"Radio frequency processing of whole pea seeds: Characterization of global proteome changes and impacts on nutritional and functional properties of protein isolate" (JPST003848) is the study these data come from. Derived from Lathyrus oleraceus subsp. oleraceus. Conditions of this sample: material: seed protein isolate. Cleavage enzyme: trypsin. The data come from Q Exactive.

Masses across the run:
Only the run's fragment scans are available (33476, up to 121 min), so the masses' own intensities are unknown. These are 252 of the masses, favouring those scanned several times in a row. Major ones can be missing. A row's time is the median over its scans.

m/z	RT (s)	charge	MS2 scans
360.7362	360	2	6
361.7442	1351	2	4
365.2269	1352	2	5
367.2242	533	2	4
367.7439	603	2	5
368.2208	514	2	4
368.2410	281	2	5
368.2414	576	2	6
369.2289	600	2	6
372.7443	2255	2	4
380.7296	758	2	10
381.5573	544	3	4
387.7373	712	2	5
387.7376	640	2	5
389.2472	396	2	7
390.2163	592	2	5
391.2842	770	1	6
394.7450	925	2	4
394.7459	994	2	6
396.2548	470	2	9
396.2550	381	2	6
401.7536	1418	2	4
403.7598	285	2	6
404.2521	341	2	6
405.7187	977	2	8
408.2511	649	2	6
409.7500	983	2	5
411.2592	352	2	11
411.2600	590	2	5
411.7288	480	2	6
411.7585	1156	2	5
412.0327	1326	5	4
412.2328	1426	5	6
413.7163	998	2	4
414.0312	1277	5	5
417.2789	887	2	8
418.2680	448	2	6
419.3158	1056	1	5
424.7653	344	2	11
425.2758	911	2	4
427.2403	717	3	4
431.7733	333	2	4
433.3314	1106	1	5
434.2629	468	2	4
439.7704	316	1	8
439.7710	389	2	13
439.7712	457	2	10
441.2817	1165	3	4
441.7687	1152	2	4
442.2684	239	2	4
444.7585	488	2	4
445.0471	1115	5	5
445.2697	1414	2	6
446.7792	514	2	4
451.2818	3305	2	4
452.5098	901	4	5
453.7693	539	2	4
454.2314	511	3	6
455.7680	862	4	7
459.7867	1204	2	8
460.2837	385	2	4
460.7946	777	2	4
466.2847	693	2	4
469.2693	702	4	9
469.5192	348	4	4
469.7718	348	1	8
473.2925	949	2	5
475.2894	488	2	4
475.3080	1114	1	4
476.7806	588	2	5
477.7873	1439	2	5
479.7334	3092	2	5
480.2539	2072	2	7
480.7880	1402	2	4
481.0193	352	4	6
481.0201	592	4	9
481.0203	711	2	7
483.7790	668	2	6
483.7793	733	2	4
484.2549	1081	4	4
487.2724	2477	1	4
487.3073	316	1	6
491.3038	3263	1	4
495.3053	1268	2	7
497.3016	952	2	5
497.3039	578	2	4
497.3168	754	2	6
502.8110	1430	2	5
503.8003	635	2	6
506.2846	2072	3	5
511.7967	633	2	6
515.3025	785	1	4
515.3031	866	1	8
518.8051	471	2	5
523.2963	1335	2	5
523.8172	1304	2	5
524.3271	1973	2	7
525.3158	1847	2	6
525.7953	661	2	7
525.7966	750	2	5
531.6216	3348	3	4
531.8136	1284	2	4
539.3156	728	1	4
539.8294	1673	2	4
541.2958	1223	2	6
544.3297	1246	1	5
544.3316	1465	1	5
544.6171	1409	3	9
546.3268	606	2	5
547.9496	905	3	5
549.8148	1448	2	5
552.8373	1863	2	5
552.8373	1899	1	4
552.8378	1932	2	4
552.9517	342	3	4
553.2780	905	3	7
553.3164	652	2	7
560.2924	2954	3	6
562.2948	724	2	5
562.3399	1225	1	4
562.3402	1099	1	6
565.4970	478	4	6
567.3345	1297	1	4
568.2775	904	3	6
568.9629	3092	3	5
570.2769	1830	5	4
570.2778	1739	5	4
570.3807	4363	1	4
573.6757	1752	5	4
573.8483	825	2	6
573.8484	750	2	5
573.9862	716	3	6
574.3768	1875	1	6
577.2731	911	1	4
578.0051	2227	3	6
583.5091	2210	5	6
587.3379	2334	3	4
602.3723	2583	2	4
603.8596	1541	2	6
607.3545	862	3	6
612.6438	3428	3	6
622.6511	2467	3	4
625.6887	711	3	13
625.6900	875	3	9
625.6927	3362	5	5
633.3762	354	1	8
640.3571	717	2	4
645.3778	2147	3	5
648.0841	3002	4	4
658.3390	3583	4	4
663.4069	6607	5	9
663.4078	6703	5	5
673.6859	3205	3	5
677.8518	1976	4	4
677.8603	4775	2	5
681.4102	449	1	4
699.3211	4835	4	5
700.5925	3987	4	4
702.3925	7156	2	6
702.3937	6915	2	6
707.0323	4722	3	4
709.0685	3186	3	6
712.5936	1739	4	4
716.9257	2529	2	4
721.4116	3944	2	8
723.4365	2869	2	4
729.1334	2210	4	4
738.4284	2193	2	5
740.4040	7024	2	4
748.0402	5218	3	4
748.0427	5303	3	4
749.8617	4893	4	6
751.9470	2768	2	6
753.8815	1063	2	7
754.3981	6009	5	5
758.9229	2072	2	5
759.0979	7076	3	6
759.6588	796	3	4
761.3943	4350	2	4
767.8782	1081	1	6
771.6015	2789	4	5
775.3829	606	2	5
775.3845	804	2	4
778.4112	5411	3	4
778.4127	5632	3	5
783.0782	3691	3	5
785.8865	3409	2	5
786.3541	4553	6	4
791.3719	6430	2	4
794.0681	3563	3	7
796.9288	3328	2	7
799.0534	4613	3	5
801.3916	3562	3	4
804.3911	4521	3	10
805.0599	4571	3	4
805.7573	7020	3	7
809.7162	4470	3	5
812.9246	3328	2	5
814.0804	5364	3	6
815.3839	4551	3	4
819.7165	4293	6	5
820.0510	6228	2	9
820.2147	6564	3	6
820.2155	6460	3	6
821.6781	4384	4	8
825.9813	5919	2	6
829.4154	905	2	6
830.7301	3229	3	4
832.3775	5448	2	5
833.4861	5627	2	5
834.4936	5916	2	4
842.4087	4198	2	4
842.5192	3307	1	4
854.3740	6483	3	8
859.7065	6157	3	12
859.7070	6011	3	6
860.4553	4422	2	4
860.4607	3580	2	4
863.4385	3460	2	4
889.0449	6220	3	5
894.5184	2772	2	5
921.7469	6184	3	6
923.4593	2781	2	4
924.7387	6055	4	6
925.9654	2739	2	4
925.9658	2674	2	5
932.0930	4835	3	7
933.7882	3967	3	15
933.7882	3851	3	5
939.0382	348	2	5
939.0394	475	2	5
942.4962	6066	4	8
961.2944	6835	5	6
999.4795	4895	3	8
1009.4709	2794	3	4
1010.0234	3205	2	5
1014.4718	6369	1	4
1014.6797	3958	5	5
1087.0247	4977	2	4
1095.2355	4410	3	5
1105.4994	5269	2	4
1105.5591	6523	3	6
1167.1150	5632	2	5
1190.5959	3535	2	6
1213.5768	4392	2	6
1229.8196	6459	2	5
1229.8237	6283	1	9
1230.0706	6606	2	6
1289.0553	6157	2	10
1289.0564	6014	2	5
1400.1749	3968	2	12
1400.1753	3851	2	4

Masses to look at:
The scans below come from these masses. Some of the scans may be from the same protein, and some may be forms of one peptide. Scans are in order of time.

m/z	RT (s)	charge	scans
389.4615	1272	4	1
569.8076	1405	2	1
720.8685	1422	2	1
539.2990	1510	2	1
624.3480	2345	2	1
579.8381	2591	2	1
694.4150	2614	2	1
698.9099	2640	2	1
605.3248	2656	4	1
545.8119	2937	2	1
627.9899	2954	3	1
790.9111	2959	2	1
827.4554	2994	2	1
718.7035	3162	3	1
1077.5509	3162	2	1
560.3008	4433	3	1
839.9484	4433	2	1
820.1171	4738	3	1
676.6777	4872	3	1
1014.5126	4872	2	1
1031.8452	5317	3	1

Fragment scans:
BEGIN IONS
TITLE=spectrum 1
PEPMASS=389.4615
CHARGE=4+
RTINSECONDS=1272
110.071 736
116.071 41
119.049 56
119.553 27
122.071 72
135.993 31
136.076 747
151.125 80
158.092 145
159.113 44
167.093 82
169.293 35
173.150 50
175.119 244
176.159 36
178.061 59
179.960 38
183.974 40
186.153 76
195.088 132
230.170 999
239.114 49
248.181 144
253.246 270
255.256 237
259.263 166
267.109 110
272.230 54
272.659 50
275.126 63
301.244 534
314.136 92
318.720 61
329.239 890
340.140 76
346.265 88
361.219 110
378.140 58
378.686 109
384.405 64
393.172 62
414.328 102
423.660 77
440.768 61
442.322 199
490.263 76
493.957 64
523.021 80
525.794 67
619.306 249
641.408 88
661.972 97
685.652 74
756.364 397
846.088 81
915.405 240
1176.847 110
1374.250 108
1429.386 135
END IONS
Suggested sequence: (+229.16)-VIYGHHEESVR
Confidence in the match: 99%
Ions assigned: 110.071 (imm. H), 136.076 (imm. Y), 158.092 (y1-17), 167.093 (internal GH-28), 175.119 (y1), 195.088 (internal GH), 230.170 (tag ion), 239.114 (internal HE-28), 267.109 (internal HE), 275.126 (internal HH), 301.244 (a1), 329.239 (b1), 361.219 (y3), 378.686 (y6^2), 414.328 (a2), 442.322 (b2), 490.263 (y4), 619.306 (y5), 756.364 (y6)

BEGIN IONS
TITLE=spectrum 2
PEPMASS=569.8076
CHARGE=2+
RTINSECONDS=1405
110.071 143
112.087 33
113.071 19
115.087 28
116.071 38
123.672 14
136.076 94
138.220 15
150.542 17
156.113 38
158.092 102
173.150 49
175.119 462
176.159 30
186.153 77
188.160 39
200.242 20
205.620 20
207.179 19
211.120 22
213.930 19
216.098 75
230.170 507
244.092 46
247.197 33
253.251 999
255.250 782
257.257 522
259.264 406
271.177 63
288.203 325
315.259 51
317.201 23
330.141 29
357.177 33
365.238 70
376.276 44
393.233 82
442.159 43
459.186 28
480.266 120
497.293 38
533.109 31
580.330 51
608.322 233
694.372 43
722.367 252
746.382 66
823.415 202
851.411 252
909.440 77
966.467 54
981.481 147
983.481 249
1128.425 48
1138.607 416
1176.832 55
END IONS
Suggested sequence: (+229.16)-YSQNEIR
Confidence in the match: 98%
Ions assigned: 112.087 (imm. R-17), 136.076 (imm. Y), 158.092 (y1-17), 175.119 (y1), 230.170 (tag ion), 271.177 (y2-17), 288.203 (y2), 330.141 (internal SQN), 357.177 (internal NEI), 365.238 (a1), 393.233 (b1), 459.186 (internal SQNE), 480.266 (b2), 580.330 (a3), 608.322 (b3), 694.372 (a4), 722.367 (b4), 746.382 (y6), 823.415 (a5), 851.411 (b5), 1138.607 (prec)

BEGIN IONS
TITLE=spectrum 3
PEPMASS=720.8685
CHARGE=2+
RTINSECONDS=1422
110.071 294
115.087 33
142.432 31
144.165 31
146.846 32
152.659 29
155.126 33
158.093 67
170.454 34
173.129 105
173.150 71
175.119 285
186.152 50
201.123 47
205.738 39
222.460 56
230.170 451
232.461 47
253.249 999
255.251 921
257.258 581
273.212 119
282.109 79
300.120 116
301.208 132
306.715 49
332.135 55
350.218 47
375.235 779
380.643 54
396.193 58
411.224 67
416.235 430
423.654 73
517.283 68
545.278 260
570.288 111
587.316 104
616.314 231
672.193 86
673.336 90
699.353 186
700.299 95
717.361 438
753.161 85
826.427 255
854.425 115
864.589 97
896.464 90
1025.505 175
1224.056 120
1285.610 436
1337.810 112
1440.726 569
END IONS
Suggested sequence: (+229.16)-ADEATHPDSLR
Confidence in the match: 99%
Ions assigned: 110.071 (imm. H), 158.093 (y1-17), 175.119 (y1), 230.170 (tag ion), 273.212 (a1), 282.109 (internal PDS-18), 300.120 (internal PDS), 301.208 (b1), 375.235 (y3), 416.235 (b2), 517.283 (a3), 545.278 (b3), 570.288 (y5-17), 587.316 (y5), 616.314 (b4), 699.353 (b5-18), 717.361 (b5), 826.427 (a6), 854.425 (b6), 896.464 (y8), 1025.505 (y9), 1440.726 (prec)

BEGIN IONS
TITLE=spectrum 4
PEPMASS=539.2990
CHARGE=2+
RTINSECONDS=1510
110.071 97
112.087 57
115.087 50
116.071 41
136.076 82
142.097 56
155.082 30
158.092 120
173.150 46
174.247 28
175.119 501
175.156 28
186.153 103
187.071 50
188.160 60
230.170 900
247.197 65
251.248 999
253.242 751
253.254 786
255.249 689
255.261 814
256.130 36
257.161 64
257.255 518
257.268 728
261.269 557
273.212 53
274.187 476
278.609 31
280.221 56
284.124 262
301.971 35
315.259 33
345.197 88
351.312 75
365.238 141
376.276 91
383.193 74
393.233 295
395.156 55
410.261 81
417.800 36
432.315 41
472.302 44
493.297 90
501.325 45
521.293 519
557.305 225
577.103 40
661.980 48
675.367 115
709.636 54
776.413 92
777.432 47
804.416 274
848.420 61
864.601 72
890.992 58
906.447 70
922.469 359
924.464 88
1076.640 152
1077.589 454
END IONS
Suggested sequence: (+229.16)-YQPGEVR
Confidence in the match: 95%
Ions assigned: 112.087 (imm. R-17), 136.076 (imm. Y), 158.092 (y1-17), 175.119 (y1), 230.170 (tag ion), 257.161 (y2-17), 274.187 (y2), 284.124 (internal PGE), 365.238 (a1), 383.193 (internal PGEV), 393.233 (b1), 493.297 (a2), 521.293 (b2), 557.305 (y5), 675.367 (b4), 776.413 (a5), 804.416 (b5), 1077.589 (prec)

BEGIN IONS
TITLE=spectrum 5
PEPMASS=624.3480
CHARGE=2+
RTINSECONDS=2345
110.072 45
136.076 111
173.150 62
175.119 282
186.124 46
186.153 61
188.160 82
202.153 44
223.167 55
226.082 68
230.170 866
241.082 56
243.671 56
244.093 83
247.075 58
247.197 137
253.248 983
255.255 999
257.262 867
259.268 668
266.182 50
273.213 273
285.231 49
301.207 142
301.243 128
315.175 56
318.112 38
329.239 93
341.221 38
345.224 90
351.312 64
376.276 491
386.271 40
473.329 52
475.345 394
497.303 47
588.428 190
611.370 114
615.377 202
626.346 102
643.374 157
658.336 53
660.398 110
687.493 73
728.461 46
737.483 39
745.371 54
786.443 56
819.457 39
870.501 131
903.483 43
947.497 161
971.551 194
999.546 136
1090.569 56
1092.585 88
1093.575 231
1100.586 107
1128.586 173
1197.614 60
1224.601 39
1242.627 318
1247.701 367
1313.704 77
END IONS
Suggested sequence: no reliable match

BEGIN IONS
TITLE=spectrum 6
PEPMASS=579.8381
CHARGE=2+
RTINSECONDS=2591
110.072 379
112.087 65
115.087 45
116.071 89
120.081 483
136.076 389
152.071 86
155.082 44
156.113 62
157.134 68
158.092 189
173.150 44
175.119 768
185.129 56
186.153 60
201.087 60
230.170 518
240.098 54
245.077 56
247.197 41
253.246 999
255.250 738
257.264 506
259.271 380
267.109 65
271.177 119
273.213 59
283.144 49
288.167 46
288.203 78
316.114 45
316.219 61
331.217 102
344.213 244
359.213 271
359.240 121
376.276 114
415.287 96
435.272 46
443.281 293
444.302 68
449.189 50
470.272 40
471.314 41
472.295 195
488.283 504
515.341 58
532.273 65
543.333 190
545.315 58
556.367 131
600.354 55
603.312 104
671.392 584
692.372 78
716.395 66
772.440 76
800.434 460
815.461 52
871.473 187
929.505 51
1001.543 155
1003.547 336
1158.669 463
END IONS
Suggested sequence: (+229.16)-NVIDEAIR
Confidence in the match: 99%
Ions assigned: 112.087 (imm. R-17), 158.092 (y1-17), 175.119 (y1), 230.170 (tag ion), 271.177 (y2-17), 288.203 (y2), 316.114 (internal DEA), 316.219 (a1), 344.213 (b1), 359.240 (y3), 415.287 (a2), 443.281 (b2), 470.272 (y4-18), 488.283 (y4), 556.367 (b3), 603.312 (y5), 671.392 (b4), 716.395 (y6), 772.440 (a5), 800.434 (b5), 815.461 (y7), 871.473 (b6), 1158.669 (prec)

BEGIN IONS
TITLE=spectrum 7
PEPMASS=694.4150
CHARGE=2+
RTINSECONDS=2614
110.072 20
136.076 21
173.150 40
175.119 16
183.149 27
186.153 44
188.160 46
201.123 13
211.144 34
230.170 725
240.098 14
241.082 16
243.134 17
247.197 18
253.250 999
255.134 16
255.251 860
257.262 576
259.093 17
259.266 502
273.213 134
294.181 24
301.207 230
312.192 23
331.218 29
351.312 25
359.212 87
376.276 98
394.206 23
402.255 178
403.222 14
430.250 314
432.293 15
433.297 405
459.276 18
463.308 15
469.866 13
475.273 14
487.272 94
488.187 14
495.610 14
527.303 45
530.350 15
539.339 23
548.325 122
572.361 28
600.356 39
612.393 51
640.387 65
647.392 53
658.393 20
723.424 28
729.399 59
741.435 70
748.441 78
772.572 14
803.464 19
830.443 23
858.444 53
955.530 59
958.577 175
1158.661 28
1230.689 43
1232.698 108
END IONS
Suggested sequence: (+229.16)-AEPLTVDGK(+229.16)
Confidence in the match: 99%
Ions assigned: 230.170 (tag ion), 273.213 (a1), 294.181 (internal PLT-18), 301.207 (b1), 312.192 (internal PLT), 376.276 (y1), 402.255 (a2), 430.250 (b2), 433.297 (y2), 527.303 (b3), 548.325 (y3), 612.393 (a4), 640.387 (b4), 647.392 (y4), 723.424 (b5-18), 741.435 (b5), 748.441 (y5), 955.530 (b7), 958.577 (y7)

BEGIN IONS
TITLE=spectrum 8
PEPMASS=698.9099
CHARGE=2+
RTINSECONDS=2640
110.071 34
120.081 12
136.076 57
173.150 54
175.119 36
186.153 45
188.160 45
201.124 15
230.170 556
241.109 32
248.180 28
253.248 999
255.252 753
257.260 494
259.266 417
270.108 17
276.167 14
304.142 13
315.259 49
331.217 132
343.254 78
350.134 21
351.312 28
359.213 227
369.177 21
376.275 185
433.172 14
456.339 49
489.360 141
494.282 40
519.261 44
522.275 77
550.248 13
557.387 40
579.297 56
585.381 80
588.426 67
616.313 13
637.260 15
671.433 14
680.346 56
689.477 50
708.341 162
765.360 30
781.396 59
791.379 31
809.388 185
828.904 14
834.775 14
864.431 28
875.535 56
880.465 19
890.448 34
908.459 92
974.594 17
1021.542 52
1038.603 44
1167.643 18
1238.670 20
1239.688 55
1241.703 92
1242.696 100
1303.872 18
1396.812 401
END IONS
Suggested sequence: (+229.16)-EYGETVLK(+229.16)
Confidence in the match: 99%
Ions assigned: 136.076 (imm. Y), 230.170 (tag ion), 331.217 (a1), 350.134 (internal YGE), 359.213 (b1), 376.275 (y1), 489.360 (y2), 494.282 (a2), 522.275 (b2), 579.297 (b3), 588.426 (y3), 680.346 (a4), 689.477 (y4), 708.341 (b4), 781.396 (a5), 791.379 (b5-18), 809.388 (b5), 875.535 (y6), 880.465 (a6), 890.448 (b6-18), 908.459 (b6), 1021.542 (b7), 1038.603 (y7), 1396.812 (prec)

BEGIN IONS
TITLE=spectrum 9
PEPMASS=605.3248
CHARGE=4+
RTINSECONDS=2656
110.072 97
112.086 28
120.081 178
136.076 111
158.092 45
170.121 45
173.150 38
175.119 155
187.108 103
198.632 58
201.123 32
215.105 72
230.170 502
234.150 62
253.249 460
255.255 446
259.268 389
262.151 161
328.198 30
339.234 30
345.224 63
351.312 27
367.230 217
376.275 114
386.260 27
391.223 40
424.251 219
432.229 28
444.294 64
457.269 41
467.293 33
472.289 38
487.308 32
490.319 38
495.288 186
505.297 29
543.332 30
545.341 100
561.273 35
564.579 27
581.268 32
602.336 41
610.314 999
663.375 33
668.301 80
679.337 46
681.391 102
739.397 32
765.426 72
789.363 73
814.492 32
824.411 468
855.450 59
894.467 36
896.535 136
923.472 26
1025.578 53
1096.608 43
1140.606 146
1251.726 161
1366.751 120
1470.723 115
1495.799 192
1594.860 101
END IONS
Suggested sequence: (+229.16)-HGADVDVEDK(+229.16)EGYTVLGR
Confidence in the match: 99%
Ions assigned: 110.072 (imm. H), 112.086 (imm. R-17), 136.076 (imm. Y), 158.092 (y1-17), 175.119 (y1), 201.123 (internal TV), 230.170 (tag ion), 328.198 (y3-17), 339.234 (a1), 345.224 (y3), 367.230 (b1), 424.251 (b2), 444.294 (y4), 467.293 (a3), 487.308 (internal K(+229.16)E), 495.288 (b3), 545.341 (y5), 602.336 (internal EDK(+229.16)), 610.314 (b4), 739.397 (y11-18^2), 765.426 (y7), 824.411 (b6), 855.450 (y13^2), 894.467 (y8), 923.472 (b7), 1251.726 (y9), 1366.751 (y10), 1495.799 (y11), 1594.860 (y12)

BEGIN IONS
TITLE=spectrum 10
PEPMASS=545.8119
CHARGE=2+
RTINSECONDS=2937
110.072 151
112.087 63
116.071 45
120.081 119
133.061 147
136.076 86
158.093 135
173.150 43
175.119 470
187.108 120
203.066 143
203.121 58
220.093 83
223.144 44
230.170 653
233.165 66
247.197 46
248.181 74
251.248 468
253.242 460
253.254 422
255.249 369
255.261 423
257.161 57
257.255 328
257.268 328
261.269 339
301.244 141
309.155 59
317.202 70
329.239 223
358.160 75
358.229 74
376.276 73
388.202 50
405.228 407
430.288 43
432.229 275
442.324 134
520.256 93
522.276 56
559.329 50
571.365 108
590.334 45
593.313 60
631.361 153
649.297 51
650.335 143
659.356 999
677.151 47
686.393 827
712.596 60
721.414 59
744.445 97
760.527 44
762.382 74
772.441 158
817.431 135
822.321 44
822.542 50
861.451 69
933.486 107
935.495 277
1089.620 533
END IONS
Suggested sequence: (+229.16)-VLEDMVR
Confidence in the match: 99%
Ions assigned: 112.087 (imm. R-17), 158.093 (y1-17), 175.119 (y1), 230.170 (tag ion), 257.161 (y2-17), 301.244 (a1), 329.239 (b1), 358.160 (internal LED), 388.202 (y3-17), 405.228 (y3), 442.324 (b2), 520.256 (y4), 571.365 (b3), 649.297 (y5), 686.393 (b4), 762.382 (y6), 817.431 (b5)

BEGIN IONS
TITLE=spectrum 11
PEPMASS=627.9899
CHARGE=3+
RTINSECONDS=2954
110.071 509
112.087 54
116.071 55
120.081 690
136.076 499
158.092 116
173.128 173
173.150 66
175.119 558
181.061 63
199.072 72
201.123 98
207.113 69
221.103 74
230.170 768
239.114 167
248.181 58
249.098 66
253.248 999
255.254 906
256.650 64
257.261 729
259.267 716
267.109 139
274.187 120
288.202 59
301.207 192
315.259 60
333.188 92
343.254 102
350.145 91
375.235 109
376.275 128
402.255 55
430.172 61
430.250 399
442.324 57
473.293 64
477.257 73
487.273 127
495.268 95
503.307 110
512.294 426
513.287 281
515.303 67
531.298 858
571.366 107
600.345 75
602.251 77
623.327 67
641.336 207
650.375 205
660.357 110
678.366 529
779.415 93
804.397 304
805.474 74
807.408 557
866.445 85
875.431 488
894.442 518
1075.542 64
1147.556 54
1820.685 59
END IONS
Suggested sequence: (+229.16)-AETFESLAYEHTVR
Confidence in the match: 99%
Ions assigned: 110.071 (imm. H), 112.087 (imm. R-17), 120.081 (imm. F), 136.076 (imm. Y), 158.092 (y1-17), 173.128 (internal SL-28), 175.119 (y1), 201.123 (internal SL), 221.103 (internal HT-18), 230.170 (tag ion), 239.114 (internal HT), 249.098 (internal EH-18), 256.650 (y4^2), 267.109 (internal EH), 274.187 (y2), 301.207 (b1), 375.235 (y3), 402.255 (a2), 430.172 (internal YEH), 430.250 (b2), 495.268 (y4-17), 503.307 (a3), 512.294 (y4), 513.287 (b3-18), 531.298 (b3), 623.327 (y5-18), 641.336 (y5), 650.375 (a4), 660.357 (b4-18), 678.366 (b4), 779.415 (a5), 804.397 (y6), 807.408 (b5), 866.445 (a6), 875.431 (y7), 894.442 (b6), 1075.542 (y9)

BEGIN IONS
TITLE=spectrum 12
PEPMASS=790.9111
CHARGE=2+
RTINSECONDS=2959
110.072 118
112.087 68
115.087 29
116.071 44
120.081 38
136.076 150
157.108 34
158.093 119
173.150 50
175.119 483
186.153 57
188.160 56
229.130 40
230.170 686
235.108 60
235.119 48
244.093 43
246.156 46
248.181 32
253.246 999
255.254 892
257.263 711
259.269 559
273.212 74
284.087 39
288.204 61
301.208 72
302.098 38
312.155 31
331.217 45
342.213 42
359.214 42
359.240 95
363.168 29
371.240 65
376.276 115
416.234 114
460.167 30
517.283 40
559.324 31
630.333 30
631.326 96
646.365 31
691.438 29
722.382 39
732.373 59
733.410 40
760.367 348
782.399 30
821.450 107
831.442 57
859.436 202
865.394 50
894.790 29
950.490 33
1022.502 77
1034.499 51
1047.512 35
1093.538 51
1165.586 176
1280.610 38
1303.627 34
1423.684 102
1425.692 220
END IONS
Suggested sequence: (+229.16)-ADTNEVYAELAR
Confidence in the match: 99%
Ions assigned: 112.087 (imm. R-17), 136.076 (imm. Y), 157.108 (y1-18), 158.093 (y1-17), 175.119 (y1), 229.130 (y2-17), 230.170 (tag ion), 246.156 (y2), 273.212 (a1), 301.208 (b1), 342.213 (y3-17), 359.240 (y3), 416.234 (b2), 460.167 (internal DTNE), 517.283 (b3), 559.324 (y5), 631.326 (b4), 722.382 (y6), 732.373 (a5), 760.367 (b5), 782.399 (prec-17^2), 821.450 (y7), 831.442 (a6), 859.436 (b6), 950.490 (y8), 1022.502 (b7), 1047.512 (y9-17), 1093.538 (b8), 1165.586 (y10), 1280.610 (y11)

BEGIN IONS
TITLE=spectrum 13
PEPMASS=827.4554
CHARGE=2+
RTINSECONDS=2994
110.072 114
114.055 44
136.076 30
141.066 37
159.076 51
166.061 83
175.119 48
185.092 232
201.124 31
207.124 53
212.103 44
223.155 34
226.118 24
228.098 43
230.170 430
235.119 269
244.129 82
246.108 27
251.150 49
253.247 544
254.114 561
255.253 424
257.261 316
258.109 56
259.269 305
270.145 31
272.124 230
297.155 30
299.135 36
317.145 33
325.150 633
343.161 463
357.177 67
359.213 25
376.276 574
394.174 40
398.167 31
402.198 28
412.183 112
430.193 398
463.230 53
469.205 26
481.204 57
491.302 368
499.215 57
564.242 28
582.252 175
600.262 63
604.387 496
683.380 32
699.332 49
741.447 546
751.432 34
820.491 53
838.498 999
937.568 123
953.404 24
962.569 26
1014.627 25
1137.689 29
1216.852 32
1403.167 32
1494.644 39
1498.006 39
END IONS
Suggested sequence: (+42.01)-AASASSTVVPHLDK(+229.16)
Confidence in the match: 99%
Ions assigned: 110.072 (imm. H), 114.055 (b1), 141.066 (internal AS-18), 159.076 (internal AS), 185.092 (b2), 201.124 (internal TV), 207.124 (internal PH-28), 223.155 (internal HL-28), 228.098 (internal SAS-18), 230.170 (tag ion), 235.119 (internal PH), 244.129 (a3), 246.108 (internal SAS), 251.150 (internal HL), 254.114 (b3-18), 272.124 (b3), 317.145 (internal ASAS), 325.150 (b4-18), 343.161 (b4), 376.276 (y1), 402.198 (a5), 412.183 (b5-18), 430.193 (b5), 463.230 (internal PHLD), 491.302 (y2), 499.215 (b6-18), 600.262 (b7-18), 604.387 (y3), 683.380 (y11-17^2), 699.332 (b8-18), 741.447 (y4), 820.491 (y5-18), 838.498 (y5), 937.568 (y6), 1137.689 (y8)

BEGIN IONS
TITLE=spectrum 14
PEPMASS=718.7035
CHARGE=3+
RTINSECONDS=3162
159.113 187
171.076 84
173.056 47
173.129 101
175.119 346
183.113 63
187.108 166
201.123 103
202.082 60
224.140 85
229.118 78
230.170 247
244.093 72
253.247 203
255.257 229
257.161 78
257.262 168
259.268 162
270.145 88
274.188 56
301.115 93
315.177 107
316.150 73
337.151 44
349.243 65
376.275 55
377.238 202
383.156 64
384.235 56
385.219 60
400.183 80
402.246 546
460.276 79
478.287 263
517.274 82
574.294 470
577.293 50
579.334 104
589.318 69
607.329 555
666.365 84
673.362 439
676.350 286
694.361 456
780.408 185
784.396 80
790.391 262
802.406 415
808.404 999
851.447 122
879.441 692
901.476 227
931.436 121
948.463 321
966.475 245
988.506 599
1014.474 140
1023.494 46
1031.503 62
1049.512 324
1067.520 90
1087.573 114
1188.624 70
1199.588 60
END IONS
Suggested sequence: (+229.16)-FTESNASTVSVEVGDQVR
Confidence in the match: 99%
Ions assigned: 159.113 (internal VS-28), 173.056 (internal GD), 173.129 (internal TV-28), 175.119 (y1), 183.113 (internal TV-18), 187.108 (internal VS), 201.123 (internal TV), 202.082 (internal SN), 229.118 (internal VE), 230.170 (tag ion), 244.093 (internal DQ), 257.161 (y2-17), 274.188 (y2), 301.115 (internal GDQ), 316.150 (internal SVE), 349.243 (a1), 377.238 (b1), 384.235 (y3-18), 385.219 (y3-17), 400.183 (internal VGDQ), 402.246 (y3), 460.276 (b2-18), 478.287 (b2), 517.274 (y4), 574.294 (y5), 579.334 (a3), 589.318 (b3-18), 607.329 (b3), 666.365 (a4), 673.362 (y6), 676.350 (b4-18), 694.361 (b4), 780.408 (a5), 784.396 (y7-18), 790.391 (b5-18), 802.406 (y7), 808.404 (b5), 851.447 (a6), 879.441 (b6), 901.476 (y8), 948.463 (b7-18), 966.475 (b7), 988.506 (y9), 1049.512 (b8-18), 1067.520 (b8), 1087.573 (y10), 1188.624 (y11)

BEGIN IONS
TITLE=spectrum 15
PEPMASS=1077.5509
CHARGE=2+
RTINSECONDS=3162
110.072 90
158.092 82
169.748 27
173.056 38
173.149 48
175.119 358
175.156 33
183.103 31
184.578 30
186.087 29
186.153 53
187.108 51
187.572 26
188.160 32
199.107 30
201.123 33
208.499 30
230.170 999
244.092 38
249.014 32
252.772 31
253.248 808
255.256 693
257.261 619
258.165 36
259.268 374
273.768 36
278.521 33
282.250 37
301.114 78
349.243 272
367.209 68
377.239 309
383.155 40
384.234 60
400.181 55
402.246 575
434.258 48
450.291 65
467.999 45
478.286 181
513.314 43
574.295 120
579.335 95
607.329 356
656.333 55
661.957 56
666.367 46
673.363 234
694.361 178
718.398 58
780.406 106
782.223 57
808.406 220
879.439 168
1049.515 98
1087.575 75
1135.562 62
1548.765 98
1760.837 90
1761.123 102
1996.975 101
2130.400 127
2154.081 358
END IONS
Same neutral mass as scan 14, at another charge and at about the same time. The peaks in common include scan 14's b4, b5, b6, y1, y3, y5, y6 and y10.
Suggested sequence: (+229.16)-FTESNASTVSVEVGDQVR
Confidence in the match: 99%
Ions assigned: 158.092 (y1-17), 175.119 (y1), 230.170 (tag ion), 301.114 (internal GDQ), 349.243 (a1), 377.239 (b1), 384.234 (y3-18), 400.181 (internal VGDQ), 402.246 (y3), 450.291 (a2), 478.286 (b2), 574.295 (y5), 579.335 (a3), 607.329 (b3), 656.333 (y6-17), 666.367 (a4), 673.363 (y6), 694.361 (b4), 780.406 (a5), 808.406 (b5), 879.439 (b6), 1049.515 (b8-18), 1087.575 (y10), 1760.837 (y17-17), 2154.081 (prec)

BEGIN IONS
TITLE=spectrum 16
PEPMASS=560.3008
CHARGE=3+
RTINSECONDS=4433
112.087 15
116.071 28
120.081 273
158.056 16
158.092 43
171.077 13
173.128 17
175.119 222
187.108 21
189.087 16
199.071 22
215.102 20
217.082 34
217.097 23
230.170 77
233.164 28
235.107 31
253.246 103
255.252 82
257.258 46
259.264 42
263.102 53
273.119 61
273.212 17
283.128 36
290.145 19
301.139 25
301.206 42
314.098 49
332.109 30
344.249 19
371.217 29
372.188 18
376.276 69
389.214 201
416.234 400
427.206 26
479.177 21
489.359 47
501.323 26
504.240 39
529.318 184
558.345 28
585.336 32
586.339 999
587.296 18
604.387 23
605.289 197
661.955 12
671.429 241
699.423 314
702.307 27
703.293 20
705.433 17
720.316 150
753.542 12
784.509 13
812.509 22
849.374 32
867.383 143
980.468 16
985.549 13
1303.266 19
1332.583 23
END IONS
Suggested sequence: (+229.16)-ADLGIIFDTDVDR
Confidence in the match: 99%
Ions assigned: 112.087 (imm. R-17), 120.081 (imm. F), 158.092 (y1-17), 175.119 (y1), 187.108 (internal DV-28), 189.087 (internal DT-28), 199.071 (internal DT-18), 215.102 (internal DV), 217.082 (internal DT), 230.170 (tag ion), 235.107 (internal FD-28), 263.102 (internal FD), 273.119 (y2-17), 273.212 (a1), 290.145 (y2), 301.206 (b1), 314.098 (internal DTD-18), 332.109 (internal DTD), 372.188 (y3-17), 389.214 (y3), 416.234 (b2), 479.177 (internal FDTD), 501.323 (a3), 504.240 (y4), 529.318 (b3), 558.345 (a4), 586.339 (b4), 605.289 (y5), 671.429 (a5), 699.423 (b5), 702.307 (y6-18), 703.293 (y6-17), 720.316 (y6), 784.509 (a6), 812.509 (b6), 849.374 (y7-18), 867.383 (y7), 980.468 (y8)

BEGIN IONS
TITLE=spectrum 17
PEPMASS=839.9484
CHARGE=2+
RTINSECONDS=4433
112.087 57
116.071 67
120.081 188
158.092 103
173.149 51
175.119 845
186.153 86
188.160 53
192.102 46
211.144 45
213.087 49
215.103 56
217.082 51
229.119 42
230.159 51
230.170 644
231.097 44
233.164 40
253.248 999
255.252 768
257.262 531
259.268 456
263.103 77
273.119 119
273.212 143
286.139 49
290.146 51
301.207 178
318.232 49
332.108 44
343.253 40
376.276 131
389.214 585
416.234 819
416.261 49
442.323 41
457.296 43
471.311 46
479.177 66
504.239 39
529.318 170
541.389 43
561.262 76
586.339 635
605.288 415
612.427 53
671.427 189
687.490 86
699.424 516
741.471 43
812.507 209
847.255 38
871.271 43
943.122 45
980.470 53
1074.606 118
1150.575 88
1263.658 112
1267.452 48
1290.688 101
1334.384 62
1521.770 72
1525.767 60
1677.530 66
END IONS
Same neutral mass as scan 16, in a different charge state and at about the same time. Shared peaks include scan 16's b5, b6, y1, y2, y3, y4, y5 and y8.
Suggested sequence: (+229.16)-ADLGIIFDTDVDR
Confidence in the match: 99%
Ions assigned: 112.087 (imm. R-17), 120.081 (imm. F), 158.092 (y1-17), 175.119 (y1), 215.103 (internal DV), 217.082 (internal DT), 229.119 (internal DL), 230.170 (tag ion), 263.103 (internal FD), 273.119 (y2-17), 273.212 (a1), 286.139 (internal DLG), 290.146 (y2), 301.207 (b1), 332.108 (internal DTD), 389.214 (y3), 416.234 (b2), 479.177 (internal FDTD), 504.239 (y4), 529.318 (b3), 586.339 (b4), 605.288 (y5), 671.427 (a5), 699.424 (b5), 812.507 (b6), 980.470 (y8), 1074.606 (b8), 1150.575 (y10), 1263.658 (y11), 1290.688 (b10)

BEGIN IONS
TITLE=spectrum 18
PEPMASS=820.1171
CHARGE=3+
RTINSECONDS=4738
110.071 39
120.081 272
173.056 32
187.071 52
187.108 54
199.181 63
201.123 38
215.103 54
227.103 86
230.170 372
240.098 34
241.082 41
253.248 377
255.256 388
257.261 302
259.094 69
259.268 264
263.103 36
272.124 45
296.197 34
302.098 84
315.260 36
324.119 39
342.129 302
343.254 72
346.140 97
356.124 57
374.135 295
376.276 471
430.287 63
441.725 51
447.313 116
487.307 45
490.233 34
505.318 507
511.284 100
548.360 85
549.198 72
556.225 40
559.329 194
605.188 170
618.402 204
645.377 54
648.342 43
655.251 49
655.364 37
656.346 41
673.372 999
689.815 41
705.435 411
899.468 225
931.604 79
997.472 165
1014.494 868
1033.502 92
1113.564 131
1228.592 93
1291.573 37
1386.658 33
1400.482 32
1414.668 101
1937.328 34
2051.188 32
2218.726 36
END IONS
Suggested sequence: (+229.16)-LSENPEDVDGELILSIEK(+229.16)
Confidence in the match: 99%
Ions assigned: 173.056 (internal DG), 187.071 (internal GE), 187.108 (internal DV-28), 201.123 (internal LS), 215.103 (internal DV), 227.103 (internal PE), 230.170 (tag ion), 272.124 (internal VDG), 302.098 (internal DGE), 315.260 (a1), 324.119 (internal PED-18), 342.129 (internal PED), 343.254 (b1), 376.276 (y1), 430.287 (b2), 487.307 (y2-18), 505.318 (y2), 556.225 (internal PEDVD), 559.329 (b3), 618.402 (y3), 645.377 (a4), 655.364 (b4-18), 656.346 (b4-17), 673.372 (b4), 705.435 (y4), 899.468 (b6), 931.604 (y6), 997.472 (b7-17), 1014.494 (b7), 1113.564 (b8), 1228.592 (b9)

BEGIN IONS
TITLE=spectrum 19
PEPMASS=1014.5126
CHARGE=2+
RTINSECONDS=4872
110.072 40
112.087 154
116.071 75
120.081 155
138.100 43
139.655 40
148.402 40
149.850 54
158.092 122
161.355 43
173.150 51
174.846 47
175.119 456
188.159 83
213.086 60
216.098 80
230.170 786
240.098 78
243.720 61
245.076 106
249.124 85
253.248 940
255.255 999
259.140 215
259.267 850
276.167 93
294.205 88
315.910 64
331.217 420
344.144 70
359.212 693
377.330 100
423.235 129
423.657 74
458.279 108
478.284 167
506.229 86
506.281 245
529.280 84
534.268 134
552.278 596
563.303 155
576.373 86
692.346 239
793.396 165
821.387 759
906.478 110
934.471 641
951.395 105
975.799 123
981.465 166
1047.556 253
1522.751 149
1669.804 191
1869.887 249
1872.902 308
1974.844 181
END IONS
Suggested sequence: (+229.16)-EFGEELLSQVDEFTR
Confidence in the match: 99%
Ions assigned: 112.087 (imm. R-17), 120.081 (imm. F), 158.092 (y1-17), 175.119 (y1), 216.098 (internal SQ), 230.170 (tag ion), 245.076 (internal DE), 249.124 (internal FT), 259.140 (y2-17), 276.167 (y2), 331.217 (a1), 344.144 (internal VDE), 359.212 (b1), 423.235 (y3), 478.284 (a2), 506.281 (b2), 534.268 (y4-18), 552.278 (y4), 563.303 (b3), 692.346 (b4), 793.396 (a5), 821.387 (b5), 906.478 (a6), 934.471 (b6), 981.465 (y8), 1047.556 (b7), 1522.751 (y13), 1669.804 (y14)

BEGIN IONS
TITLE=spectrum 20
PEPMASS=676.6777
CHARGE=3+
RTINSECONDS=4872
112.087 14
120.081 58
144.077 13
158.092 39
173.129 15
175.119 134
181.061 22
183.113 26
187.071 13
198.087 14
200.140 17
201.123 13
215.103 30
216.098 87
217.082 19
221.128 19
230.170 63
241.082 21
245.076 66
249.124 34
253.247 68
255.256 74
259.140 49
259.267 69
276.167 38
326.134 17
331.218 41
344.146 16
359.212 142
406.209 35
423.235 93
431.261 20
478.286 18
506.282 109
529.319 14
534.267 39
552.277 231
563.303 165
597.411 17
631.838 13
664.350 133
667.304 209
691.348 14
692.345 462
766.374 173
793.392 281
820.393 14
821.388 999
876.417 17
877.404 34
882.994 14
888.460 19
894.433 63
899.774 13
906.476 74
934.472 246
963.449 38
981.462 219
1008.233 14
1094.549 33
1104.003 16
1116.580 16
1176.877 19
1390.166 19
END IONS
The same neutral mass as scan 19, at another charge and at about the same time. Recurring here: that scan's b4, b5, b6, y1, y2, y3, y4 and y8.
Suggested sequence: (+229.16)-EFGEELLSQVDEFTR
Confidence in the match: 99%
Ions assigned: 112.087 (imm. R-17), 120.081 (imm. F), 158.092 (y1-17), 173.129 (internal LS-28), 175.119 (y1), 183.113 (internal LS-18), 187.071 (internal GE), 198.087 (internal SQ-18), 201.123 (internal LS), 215.103 (internal VD), 216.098 (internal SQ), 217.082 (internal DE-28), 221.128 (internal FT-28), 230.170 (tag ion), 245.076 (internal DE), 249.124 (internal FT), 259.140 (y2-17), 276.167 (y2), 326.134 (internal VDE-18), 331.218 (a1), 344.146 (internal VDE), 359.212 (b1), 406.209 (y3-17), 423.235 (y3), 478.286 (a2), 506.282 (b2), 534.267 (y4-18), 552.277 (y4), 563.303 (b3), 664.350 (a4), 667.304 (y5), 692.345 (b4), 766.374 (y6), 793.392 (a5), 821.388 (b5), 876.417 (y7-18), 877.404 (y7-17), 894.433 (y7), 906.476 (a6), 934.472 (b6), 963.449 (y8-18), 981.462 (y8), 1094.549 (y9), 1116.580 (b8-18)

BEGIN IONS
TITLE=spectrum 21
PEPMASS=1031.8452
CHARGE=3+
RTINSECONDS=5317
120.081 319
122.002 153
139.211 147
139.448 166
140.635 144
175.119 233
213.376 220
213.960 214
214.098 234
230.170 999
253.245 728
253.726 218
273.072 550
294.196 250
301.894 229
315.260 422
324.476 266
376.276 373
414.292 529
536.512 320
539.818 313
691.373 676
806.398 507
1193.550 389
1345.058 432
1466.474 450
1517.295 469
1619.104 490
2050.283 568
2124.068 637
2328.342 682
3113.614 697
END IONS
Suggested sequence: unknown

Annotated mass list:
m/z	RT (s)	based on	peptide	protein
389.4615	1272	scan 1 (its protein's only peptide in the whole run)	(+229.16)-VIYGHHEESVR	mitogen-activated protein kinase kinase (A0A9D5A1P2) (rests on one peptide)
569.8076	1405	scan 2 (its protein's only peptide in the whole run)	(+229.16)-YSQNEIR	Ubiquitin carboxyl-terminal hydrolase (A0A9D4W5S2) (rests on one peptide)
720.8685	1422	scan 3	(+229.16)-ADEATHPDSLR	Probable aquaporin TIP-type (A0A9D5GXV7)
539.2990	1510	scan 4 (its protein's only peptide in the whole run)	(+229.16)-YQPGEVR	cytochrome-b5 reductase (A0A9D4XYP2) (rests on one peptide)
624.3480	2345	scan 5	unknown	-
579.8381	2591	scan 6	(+229.16)-NVIDEAIR	phosphoglucomutase (alpha-D-glucose-1,6-bisphosphate-dependent) (A0A9D4WFG3)
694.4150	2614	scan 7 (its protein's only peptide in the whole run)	(+229.16)-AEPLTVDGK(+229.16)	Protein disulfide-isomerase 5-2 (A0A9D4WEF3) (rests on one peptide)
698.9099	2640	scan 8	(+229.16)-EYGETVLK(+229.16)	phosphoglucomutase (alpha-D-glucose-1,6-bisphosphate-dependent) (A0A9D4WFG3)
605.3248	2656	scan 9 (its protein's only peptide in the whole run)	(+229.16)-HGADVDVEDK(+229.16)EGYTVLGR	26S proteasome non-ATPase regulatory subunit 10 (A0A9D4YF07) (rests on one peptide)
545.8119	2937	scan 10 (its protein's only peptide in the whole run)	(+229.16)-VLEDMVR	TOM1-like protein 2 (A0A9D5B1P8) (rests on one peptide)
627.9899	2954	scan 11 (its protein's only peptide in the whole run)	(+229.16)-AETFESLAYEHTVR	Uncharacterized protein (A0A9D5B872) (rests on one peptide)
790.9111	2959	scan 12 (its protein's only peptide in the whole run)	(+229.16)-ADTNEVYAELAR	Alpha-galactosidase (A0A9D4XZU2) (rests on one peptide)
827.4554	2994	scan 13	(+42.01)-AASASSTVVPHLDK(+229.16)	phosphoglucomutase (alpha-D-glucose-1,6-bisphosphate-dependent) (A0A9D4WFG3)
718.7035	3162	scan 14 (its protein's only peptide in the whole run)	(+229.16)-FTESNASTVSVEVGDQVR	DUF3700 domain-containing protein (A0A9D4X958) (rests on one peptide)
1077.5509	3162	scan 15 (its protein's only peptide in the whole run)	(+229.16)-FTESNASTVSVEVGDQVR	DUF3700 domain-containing protein (A0A9D4X958) (rests on one peptide)
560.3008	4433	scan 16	(+229.16)-ADLGIIFDTDVDR	phosphoglucomutase (alpha-D-glucose-1,6-bisphosphate-dependent) (A0A9D4WFG3)
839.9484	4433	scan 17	(+229.16)-ADLGIIFDTDVDR	phosphoglucomutase (alpha-D-glucose-1,6-bisphosphate-dependent) (A0A9D4WFG3)
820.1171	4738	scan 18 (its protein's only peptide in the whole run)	(+229.16)-LSENPEDVDGELILSIEK(+229.16)	NAP1- protein 2 (A0A9D4XAW5) (rests on one peptide)
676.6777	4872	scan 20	(+229.16)-EFGEELLSQVDEFTR	glutathione transferase (A0A9D4W5S9)
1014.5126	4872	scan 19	(+229.16)-EFGEELLSQVDEFTR	glutathione transferase (A0A9D4W5S9)
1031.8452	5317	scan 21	unknown	-

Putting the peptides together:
- Scans 6, 8, 13, 16 and 17: 4 peptides of phosphoglucomutase (alpha-D-glucose-1,6-bisphosphate-dependent) (KIW84_064953, A0A9D4WFG3). These scans cover residues 2-15, 282-294, 358-365 and 454-461 of its 543 residues.